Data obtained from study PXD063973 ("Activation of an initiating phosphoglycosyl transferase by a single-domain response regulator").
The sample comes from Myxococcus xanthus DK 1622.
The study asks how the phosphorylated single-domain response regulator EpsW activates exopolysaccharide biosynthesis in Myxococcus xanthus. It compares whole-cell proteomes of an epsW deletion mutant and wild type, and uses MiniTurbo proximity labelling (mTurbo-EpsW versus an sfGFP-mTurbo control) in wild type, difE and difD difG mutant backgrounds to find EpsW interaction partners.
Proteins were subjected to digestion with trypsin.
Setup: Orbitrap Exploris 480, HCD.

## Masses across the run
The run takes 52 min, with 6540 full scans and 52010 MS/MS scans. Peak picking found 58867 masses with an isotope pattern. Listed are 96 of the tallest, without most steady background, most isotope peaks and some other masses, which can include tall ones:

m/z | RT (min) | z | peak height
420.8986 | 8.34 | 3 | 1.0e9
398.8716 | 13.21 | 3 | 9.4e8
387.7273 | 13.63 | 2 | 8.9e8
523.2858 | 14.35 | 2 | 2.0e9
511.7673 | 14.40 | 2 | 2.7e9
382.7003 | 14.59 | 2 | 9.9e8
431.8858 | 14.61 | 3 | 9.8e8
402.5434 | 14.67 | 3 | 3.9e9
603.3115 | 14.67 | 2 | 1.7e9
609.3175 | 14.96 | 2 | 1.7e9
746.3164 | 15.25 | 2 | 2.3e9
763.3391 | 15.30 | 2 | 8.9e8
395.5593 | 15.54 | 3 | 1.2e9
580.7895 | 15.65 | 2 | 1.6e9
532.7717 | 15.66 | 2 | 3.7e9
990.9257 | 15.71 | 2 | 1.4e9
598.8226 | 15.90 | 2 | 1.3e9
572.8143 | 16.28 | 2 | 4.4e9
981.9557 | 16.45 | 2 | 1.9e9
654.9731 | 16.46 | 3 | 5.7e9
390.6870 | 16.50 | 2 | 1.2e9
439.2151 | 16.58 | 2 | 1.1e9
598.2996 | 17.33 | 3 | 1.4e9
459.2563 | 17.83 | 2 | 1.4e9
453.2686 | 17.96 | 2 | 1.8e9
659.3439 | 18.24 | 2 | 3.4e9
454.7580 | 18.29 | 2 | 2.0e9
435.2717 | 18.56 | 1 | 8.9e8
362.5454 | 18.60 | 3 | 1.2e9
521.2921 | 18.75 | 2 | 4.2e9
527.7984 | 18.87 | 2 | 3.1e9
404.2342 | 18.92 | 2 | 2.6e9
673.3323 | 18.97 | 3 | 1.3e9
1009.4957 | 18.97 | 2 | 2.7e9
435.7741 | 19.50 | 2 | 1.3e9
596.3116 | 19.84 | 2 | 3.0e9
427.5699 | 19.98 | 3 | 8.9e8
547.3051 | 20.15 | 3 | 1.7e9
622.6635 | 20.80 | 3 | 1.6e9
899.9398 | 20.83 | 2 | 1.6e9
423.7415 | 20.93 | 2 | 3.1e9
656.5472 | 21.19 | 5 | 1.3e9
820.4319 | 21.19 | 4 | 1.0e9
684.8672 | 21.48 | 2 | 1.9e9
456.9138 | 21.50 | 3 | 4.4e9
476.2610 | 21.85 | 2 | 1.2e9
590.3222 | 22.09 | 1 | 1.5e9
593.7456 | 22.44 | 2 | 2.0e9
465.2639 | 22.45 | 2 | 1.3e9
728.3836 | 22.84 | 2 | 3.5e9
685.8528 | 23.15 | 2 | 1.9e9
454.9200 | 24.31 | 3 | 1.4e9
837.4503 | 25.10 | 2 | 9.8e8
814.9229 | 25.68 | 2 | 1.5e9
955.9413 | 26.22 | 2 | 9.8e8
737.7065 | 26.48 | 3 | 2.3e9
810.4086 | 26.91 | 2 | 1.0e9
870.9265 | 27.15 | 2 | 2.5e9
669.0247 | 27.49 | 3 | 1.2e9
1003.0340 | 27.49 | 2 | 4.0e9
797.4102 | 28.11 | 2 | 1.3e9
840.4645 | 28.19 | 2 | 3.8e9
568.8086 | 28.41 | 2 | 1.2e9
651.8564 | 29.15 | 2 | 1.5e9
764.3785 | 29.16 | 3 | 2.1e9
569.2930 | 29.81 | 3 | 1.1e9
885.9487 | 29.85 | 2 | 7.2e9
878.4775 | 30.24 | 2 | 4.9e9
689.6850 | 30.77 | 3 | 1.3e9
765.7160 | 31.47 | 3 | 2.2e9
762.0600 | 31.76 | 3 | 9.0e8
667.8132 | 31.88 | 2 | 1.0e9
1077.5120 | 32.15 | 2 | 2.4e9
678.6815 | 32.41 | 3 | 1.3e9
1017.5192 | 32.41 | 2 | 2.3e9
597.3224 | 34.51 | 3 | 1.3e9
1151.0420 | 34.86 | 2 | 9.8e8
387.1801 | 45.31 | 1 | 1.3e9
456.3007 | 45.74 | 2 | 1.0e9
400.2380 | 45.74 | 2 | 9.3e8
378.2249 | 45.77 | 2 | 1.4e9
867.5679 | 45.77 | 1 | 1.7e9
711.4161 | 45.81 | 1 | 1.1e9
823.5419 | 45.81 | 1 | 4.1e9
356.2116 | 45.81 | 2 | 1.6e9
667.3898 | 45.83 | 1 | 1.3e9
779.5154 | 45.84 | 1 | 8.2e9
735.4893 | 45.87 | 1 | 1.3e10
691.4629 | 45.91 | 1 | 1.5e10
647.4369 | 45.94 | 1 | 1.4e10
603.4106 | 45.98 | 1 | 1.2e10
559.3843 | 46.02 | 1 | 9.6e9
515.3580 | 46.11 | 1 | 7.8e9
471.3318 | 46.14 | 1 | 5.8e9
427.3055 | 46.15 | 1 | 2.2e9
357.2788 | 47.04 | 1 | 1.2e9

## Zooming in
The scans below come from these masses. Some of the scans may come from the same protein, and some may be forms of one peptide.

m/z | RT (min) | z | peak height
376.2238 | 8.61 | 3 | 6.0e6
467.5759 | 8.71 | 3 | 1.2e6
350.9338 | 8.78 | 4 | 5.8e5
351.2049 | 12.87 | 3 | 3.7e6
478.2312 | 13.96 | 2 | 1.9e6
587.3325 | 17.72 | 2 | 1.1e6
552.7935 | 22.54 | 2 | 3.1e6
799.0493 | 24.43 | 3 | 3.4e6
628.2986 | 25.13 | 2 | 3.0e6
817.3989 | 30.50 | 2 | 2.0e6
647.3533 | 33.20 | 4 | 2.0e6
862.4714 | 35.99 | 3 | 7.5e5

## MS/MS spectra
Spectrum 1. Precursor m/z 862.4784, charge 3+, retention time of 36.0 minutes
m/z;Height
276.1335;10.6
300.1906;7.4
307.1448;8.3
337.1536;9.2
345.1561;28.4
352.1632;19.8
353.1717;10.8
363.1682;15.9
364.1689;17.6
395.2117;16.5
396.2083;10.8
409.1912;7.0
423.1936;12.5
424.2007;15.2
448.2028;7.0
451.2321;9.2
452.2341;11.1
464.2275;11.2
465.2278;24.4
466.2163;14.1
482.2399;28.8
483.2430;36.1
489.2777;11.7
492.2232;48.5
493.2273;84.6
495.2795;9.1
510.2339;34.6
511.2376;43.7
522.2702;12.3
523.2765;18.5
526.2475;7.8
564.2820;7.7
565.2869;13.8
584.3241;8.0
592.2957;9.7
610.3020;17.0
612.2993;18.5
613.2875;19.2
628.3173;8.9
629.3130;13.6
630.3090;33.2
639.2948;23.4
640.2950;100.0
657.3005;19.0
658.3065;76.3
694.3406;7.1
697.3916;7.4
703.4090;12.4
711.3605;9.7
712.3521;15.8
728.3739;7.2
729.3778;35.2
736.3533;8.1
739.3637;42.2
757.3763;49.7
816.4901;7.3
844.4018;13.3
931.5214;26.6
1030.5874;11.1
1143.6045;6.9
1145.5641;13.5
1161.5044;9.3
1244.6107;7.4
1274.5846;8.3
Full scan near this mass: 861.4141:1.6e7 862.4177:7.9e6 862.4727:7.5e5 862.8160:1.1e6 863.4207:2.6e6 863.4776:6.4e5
Match: TVVPLGTSGAIVTSGNTVDLTLSNLR
Confidence in the match: tentative
Fragment annotation:
| m/z | ion |
|---|---|
| 300.1906 | b3 |
| 489.2777 | y4 |
| 703.4090 | y6 |
| 816.4901 | y7 |
| 931.5214 | y8 |
| 1030.5874 | y9 |
| 1143.6045 | y23++ |

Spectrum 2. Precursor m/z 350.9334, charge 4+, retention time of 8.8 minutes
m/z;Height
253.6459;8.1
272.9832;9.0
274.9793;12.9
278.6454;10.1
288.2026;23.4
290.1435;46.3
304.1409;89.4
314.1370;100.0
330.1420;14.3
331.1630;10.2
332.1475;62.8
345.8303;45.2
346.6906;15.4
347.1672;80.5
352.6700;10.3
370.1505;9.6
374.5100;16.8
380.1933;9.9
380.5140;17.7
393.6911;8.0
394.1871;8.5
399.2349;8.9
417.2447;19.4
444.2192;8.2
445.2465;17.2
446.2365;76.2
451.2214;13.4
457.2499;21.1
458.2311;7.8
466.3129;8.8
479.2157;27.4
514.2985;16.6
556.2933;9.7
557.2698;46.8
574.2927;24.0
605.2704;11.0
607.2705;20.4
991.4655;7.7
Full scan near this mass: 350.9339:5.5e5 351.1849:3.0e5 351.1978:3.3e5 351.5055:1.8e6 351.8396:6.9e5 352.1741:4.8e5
Match: KRDEAGETPELR
Confidence in the match: good
Fragment annotation:
| m/z | ion |
|---|---|
| 288.2026 | y2 |
| 393.6911 | b7++ |
| 399.2349 | y3-H2O |
| 417.2447 | y3 |
| 444.2192 | b8++ |
| 514.2985 | y4 |
| 557.2698 | b10++ |

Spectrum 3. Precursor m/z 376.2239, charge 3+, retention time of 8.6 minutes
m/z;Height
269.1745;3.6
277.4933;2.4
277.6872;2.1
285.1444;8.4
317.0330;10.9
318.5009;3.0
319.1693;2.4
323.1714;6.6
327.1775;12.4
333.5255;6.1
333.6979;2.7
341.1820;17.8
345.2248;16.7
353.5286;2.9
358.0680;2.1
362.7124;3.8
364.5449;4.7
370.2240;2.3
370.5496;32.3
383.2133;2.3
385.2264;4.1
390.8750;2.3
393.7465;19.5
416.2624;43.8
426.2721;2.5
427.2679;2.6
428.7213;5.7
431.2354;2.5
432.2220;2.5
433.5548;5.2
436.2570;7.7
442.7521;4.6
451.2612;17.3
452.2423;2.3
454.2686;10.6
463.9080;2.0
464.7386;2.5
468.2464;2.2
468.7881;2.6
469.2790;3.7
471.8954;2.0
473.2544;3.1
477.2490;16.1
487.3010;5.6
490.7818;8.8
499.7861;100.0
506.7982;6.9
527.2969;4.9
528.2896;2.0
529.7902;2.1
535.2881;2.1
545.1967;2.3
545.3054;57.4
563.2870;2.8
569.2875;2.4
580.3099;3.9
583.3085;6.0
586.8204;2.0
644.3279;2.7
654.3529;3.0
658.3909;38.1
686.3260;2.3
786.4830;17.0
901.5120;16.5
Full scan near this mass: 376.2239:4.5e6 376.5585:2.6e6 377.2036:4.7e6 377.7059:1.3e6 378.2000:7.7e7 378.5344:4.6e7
Match: KPDKLEAVAR
Confidence in the match: firm
Fragment annotation:
| m/z | ion |
|---|---|
| 323.1714 | b3-H2O |
| 333.5255 | y9+++ |
| 341.1820 | b3 |
| 345.2248 | y3 |
| 370.2240 | prec-H2O+++ |
| 370.5496 | prec-NH3+++ |
| 383.2133 | b7-NH3++ |
| 393.7465 | y7++ |
| 416.2624 | y4 |
| 451.2612 | y8++ |
| 454.2686 | internal-PDKL |
| 469.2790 | b4 |
| 490.7818 | y9-H2O++ |
| 499.7861 | y9++ |
| 527.2969 | y5-H2O |
| 545.3054 | y5 |
| 583.3085 | internal-PDKLE |
| 658.3909 | y6 |
| 786.4830 | y7 |
| 901.5120 | y8 |

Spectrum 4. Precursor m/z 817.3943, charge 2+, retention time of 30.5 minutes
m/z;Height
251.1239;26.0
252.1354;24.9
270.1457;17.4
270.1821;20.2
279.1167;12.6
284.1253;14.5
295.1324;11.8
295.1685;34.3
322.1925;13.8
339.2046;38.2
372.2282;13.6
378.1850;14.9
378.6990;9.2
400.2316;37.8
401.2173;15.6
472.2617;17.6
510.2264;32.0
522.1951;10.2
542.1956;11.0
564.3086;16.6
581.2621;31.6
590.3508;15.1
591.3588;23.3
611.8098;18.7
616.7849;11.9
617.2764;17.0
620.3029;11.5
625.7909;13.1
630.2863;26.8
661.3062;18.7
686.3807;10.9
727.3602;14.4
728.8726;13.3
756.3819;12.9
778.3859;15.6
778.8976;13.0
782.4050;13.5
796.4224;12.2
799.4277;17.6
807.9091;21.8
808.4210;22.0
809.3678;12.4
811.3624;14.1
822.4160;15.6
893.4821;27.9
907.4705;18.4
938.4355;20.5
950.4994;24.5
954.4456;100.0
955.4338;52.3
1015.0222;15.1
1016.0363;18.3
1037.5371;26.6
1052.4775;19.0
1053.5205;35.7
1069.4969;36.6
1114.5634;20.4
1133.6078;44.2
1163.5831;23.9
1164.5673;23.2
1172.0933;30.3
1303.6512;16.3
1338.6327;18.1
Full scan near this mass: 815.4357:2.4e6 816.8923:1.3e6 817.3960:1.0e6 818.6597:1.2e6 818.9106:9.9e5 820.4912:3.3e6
Match: no peptide assigned

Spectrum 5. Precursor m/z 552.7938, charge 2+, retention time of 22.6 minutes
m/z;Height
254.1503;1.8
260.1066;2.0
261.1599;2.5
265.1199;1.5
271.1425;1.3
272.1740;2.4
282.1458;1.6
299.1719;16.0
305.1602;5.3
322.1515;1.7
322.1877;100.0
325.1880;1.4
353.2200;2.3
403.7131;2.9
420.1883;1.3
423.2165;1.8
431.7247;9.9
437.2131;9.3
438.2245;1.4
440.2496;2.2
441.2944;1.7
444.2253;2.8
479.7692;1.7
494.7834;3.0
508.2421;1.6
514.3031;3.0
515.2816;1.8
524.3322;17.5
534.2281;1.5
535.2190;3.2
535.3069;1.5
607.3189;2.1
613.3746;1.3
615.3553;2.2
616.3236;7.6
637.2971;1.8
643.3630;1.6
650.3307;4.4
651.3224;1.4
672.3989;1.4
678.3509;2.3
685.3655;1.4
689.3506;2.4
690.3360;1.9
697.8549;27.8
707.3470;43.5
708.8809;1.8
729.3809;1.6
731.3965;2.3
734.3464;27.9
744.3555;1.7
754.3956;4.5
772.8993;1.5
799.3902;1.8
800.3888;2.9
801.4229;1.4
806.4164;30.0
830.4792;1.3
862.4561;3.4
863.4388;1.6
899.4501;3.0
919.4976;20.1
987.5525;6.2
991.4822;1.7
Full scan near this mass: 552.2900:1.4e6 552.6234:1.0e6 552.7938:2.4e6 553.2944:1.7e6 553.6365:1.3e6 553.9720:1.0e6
Match: GQLVGVNFDR
Confidence in the match: fair
Alternatives: GQLVGVNDFR (speculative)
The order of two neighbouring residues is in doubt.
Fragment annotation (best match):
| m/z | ion |
|---|---|
| 271.1425 | internal-GVN |
| 282.1458 | b3-NH3 |
| 299.1719 | b3 |
| 403.7131 | y7++ |
| 420.1883 | y3-NH3 |
| 437.2131 | y3 |
| 515.2816 | y9-H2O++ |
| 534.2281 | y4-NH3 |
| 650.3307 | y5 |
| 707.3470 | y6 |
| 806.4164 | y7 |
| 919.4976 | y8 |

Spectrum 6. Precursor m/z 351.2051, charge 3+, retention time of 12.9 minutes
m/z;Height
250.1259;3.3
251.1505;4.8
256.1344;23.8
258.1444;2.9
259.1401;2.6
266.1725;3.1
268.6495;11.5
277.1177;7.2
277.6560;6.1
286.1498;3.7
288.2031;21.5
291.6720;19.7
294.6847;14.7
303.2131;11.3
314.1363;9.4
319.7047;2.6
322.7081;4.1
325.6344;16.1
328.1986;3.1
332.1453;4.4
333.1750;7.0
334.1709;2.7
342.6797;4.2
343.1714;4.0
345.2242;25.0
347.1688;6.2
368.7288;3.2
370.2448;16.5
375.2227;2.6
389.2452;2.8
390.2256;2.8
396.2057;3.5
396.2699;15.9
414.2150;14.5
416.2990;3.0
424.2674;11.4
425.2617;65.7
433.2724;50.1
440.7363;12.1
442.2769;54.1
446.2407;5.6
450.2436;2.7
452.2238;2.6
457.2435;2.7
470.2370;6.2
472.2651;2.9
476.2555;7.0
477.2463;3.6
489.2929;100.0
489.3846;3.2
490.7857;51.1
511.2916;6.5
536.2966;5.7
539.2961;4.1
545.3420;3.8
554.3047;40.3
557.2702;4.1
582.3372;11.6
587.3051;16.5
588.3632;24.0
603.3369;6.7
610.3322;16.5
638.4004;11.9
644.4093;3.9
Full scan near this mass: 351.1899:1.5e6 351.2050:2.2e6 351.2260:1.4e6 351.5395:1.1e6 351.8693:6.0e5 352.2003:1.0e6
Match: ADARPVPLGR
Confidence in the match: firm
Fragment annotation:
| m/z | ion |
|---|---|
| 256.1344 | b5++ |
| 319.7047 | y6++ |
| 328.1986 | y3-NH3 |
| 343.1714 | internal-DAR |
| 345.2242 | y3 |
| 389.2452 | y7-NH3++ |
| 414.2150 | b4 |
| 424.2674 | y4-H2O |
| 433.2724 | y8++ |
| 442.2769 | y4 |
| 490.7857 | y9++ |
| 582.3372 | a6 |
| 610.3322 | b6 |
| 638.4004 | y6 |

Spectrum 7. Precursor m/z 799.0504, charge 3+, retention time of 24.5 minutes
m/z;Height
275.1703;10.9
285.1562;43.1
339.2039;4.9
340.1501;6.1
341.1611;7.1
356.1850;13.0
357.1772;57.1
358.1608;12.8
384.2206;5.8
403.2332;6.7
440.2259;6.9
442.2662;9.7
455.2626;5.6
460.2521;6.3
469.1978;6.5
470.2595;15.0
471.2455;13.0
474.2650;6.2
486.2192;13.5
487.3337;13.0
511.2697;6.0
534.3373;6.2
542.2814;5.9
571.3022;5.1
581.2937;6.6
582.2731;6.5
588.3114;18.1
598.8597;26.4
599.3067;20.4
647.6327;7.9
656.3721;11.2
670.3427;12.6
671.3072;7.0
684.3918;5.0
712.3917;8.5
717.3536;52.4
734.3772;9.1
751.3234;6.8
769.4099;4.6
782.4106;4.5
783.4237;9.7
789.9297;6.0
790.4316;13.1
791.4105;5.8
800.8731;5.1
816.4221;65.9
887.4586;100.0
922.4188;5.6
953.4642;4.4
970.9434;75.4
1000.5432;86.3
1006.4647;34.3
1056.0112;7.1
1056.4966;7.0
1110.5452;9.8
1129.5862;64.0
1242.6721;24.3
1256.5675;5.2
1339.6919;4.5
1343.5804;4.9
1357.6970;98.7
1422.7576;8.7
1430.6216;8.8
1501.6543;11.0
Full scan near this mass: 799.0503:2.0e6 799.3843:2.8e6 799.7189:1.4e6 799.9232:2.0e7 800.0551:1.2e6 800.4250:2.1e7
Match: VNAVAPGWVASSGMDSYKDEGVR
Confidence in the match: firm
Fragment annotation:
| m/z | ion |
|---|---|
| 285.1562 | b3 |
| 384.2206 | b4 |
| 455.2626 | b5 |
| 460.2521 | y4 |
| 751.3234 | y14++ |
| 800.8731 | y15++ |
| 922.4188 | y17++ |
| 953.4642 | y8 |
| 970.9434 | y18++ |
| 1006.4647 | y19++ |
| 1056.0112 | y20++ |
| 1256.5675 | y11 |
| 1343.5804 | y12 |
| 1430.6216 | y13 |
| 1501.6543 | y14 |
Probable second peptide in the scan: IQDLELAVENAQGAK, charge 2, m/z 799.92; its peaks: y3 275.1703, b3 357.1772, y4 403.2332, b4 470.2595, y5 474.2650, y6 588.3114, b5 599.3067, b6 712.3917, y7 717.3536, b7 783.4237, y8 816.4221, y9 887.4586, y10 1000.5432, y11 1129.5862, y12 1242.6721, y13 1357.6970

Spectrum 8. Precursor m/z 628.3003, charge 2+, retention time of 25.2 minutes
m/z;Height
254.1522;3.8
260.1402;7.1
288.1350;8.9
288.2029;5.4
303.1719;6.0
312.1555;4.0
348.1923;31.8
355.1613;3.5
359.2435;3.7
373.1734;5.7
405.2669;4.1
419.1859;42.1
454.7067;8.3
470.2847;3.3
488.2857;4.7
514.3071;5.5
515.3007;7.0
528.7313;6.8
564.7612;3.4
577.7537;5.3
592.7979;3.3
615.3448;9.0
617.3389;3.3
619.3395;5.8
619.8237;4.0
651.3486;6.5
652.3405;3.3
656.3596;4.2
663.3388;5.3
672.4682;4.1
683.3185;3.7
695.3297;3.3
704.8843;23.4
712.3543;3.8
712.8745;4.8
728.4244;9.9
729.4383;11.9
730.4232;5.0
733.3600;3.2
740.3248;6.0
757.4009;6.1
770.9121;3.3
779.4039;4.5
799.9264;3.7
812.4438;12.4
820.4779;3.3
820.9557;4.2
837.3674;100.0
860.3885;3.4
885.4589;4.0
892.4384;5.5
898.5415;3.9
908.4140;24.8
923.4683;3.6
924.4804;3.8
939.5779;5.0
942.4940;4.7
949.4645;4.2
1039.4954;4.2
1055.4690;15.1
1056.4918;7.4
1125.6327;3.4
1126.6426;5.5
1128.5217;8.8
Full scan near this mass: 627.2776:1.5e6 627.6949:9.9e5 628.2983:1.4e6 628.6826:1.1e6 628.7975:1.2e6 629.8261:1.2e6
Match: SLFAPGC(cam)FSNR
Confidence in the match: good
Fragment annotation:
| m/z | ion |
|---|---|
| 348.1923 | b3 |
| 419.1859 | y7++ |
| 454.7067 | y8++ |
| 740.3248 | y6 |
| 837.3674 | y7 |
| 908.4140 | y8 |
| 1055.4690 | y9 |

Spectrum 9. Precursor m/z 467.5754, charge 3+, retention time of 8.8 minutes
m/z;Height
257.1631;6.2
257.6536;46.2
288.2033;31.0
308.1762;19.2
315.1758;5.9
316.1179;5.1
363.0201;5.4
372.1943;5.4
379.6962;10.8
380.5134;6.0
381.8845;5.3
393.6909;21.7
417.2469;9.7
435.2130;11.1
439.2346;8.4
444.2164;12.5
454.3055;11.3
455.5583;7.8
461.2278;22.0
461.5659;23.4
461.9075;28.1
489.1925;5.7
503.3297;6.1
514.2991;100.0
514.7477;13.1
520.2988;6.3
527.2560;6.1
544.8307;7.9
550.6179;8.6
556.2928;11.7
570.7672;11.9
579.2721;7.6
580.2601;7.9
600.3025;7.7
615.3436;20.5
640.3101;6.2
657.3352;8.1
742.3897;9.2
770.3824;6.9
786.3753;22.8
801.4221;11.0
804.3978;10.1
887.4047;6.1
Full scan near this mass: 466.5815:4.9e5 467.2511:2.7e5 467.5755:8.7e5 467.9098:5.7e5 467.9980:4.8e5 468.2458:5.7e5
The same neutral mass as scan 2, at another charge and at about the same time. Shared peaks include scan 2's b7++, b8++, y2, y3 and y4.
Match: KRDEAGETPELR
Confidence in the match: firm
Fragment annotation:
| m/z | ion |
|---|---|
| 257.6536 | y4++ |
| 288.2033 | y2 |
| 308.1762 | y5++ |
| 393.6909 | b7++ |
| 417.2469 | y3 |
| 435.2130 | b8-H2O++ |
| 444.2164 | b8++ |
| 461.5659 | prec-H2O+++ |
| 461.9075 | prec-NH3+++ |
| 514.2991 | y4 |
| 600.3025 | b5 |
| 615.3436 | y5 |
| 640.3101 | b6-NH3 |
| 657.3352 | b6 |
| 786.3753 | b7 |
| 801.4221 | y7 |

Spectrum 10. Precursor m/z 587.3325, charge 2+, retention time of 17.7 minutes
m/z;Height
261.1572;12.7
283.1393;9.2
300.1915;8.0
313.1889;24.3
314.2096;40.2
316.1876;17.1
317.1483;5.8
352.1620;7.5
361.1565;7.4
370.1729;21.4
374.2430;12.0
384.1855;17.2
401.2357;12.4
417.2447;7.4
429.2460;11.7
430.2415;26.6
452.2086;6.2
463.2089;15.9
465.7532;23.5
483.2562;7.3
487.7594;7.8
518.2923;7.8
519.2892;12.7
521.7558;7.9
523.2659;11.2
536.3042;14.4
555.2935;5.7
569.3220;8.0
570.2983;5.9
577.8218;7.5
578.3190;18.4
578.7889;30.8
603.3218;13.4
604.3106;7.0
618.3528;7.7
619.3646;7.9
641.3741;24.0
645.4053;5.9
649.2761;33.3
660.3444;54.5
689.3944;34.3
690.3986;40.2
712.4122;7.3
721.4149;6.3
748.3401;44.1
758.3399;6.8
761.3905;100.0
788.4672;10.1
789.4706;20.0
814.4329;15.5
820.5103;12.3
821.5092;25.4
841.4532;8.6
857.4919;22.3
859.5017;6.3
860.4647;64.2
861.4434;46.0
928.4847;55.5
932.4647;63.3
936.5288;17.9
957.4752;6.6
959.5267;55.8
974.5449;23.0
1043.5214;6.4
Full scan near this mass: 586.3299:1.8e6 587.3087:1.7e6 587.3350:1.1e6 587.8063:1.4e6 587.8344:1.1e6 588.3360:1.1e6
Match: TIVVTGGGSGIGR
Confidence in the match: good
Fragment annotation:
| m/z | ion |
|---|---|
| 300.1915 | internal-VVT |
| 314.2096 | b3 |
| 603.3218 | y7 |
| 660.3444 | y8 |
| 761.3905 | y9 |
| 860.4647 | y10 |
| 959.5267 | y11 |
Probable second peptide in the scan: TPNAVAVVSGTR, charge 2, m/z 586.33; its peaks: b4 384.1855, b5 483.2562, y5 519.2892, y7 689.3944, y8 788.4672, y9 859.5017

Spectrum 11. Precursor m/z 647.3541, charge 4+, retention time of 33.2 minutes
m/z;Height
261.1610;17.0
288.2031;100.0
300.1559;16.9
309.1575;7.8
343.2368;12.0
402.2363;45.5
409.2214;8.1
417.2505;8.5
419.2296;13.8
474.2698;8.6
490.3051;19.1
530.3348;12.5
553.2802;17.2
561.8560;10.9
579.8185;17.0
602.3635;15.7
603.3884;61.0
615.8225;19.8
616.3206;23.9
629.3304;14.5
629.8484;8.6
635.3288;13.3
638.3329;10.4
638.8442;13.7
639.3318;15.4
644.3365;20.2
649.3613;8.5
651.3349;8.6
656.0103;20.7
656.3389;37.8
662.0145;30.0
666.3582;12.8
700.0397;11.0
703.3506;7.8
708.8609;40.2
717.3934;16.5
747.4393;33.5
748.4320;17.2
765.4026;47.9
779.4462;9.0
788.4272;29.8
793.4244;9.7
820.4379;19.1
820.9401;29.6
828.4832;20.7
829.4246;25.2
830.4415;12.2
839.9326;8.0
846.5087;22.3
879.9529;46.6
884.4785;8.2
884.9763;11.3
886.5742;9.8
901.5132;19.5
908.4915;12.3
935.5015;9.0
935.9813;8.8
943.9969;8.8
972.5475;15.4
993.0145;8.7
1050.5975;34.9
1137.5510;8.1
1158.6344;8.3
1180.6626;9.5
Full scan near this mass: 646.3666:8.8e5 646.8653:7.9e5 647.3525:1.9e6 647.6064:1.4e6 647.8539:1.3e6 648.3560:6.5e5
Match: unassigned

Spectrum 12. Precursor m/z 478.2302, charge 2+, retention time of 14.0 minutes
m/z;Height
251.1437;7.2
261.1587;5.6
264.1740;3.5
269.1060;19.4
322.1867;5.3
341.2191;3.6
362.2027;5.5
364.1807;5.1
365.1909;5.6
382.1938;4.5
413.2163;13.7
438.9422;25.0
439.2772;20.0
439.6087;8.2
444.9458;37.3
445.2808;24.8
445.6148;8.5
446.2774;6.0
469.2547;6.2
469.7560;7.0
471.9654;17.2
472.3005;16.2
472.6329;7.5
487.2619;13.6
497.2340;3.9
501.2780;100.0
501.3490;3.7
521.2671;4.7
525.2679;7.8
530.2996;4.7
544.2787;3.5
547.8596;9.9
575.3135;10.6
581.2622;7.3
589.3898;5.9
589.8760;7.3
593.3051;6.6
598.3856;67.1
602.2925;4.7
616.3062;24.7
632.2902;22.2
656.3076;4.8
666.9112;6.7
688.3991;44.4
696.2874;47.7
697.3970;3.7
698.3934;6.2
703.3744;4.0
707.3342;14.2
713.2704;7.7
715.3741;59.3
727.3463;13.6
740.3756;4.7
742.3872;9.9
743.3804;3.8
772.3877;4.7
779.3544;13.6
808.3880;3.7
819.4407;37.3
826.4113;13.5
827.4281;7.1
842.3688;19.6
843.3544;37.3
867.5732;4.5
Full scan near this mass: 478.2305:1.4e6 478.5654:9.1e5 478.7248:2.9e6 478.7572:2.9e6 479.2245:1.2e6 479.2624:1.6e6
Match: IDAMYAGSK
Confidence in the match: good
Fragment annotation:
| m/z | ion |
|---|---|
| 362.2027 | y4 |
| 364.1807 | y7++ |
| 525.2679 | y5 |
| 656.3076 | y6 |
| 727.3463 | y7 |
| 842.3688 | y8 |

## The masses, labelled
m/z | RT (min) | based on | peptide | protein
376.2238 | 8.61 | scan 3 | KPDKLEAVAR | Peroxisomal trans-2-enoyl-CoA reductase (Q1DG62)
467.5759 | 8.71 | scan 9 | KRDEAGETPELR | ABC transporter, permease protein (Q1D9M4)
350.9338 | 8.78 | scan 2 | KRDEAGETPELR | ABC transporter, permease protein (Q1D9M4)
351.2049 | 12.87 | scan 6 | ADARPVPLGR | Uncharacterized protein (Q1D7Y9)
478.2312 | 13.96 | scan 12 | IDAMYAGSK | Dipeptidyl-peptidase (Q1D9F6)
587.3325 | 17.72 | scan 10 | TIVVTGGGSGIGR | Peroxisomal trans-2-enoyl-CoA reductase (Q1DG62)
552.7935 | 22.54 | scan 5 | GQLVGVNFDR (uncertain) | Dipeptidyl-peptidase (Q1D9F6), if the peptide is right
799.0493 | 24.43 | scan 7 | VNAVAPGWVASSGMDSYKDEGVR | Peroxisomal trans-2-enoyl-CoA reductase (Q1DG62)
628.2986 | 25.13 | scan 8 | SLFAPGC(cam)FSNR | Peroxisomal trans-2-enoyl-CoA reductase (Q1DG62)
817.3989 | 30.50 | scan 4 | unknown | -
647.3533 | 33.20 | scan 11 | unknown | -
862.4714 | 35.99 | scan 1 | TVVPLGTSGAIVTSGNTVDLTLSNLR (uncertain) | ABC transporter, permease protein (Q1D9M4), if the peptide is right

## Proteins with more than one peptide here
- Scans 3, 7, 8 and 10: 4 peptides of Peroxisomal trans-2-enoyl-CoA reductase (MXAN_0078, Q1DG62). These scans cover residues 5-28, 47-56 and 187-209 of its 292 residues.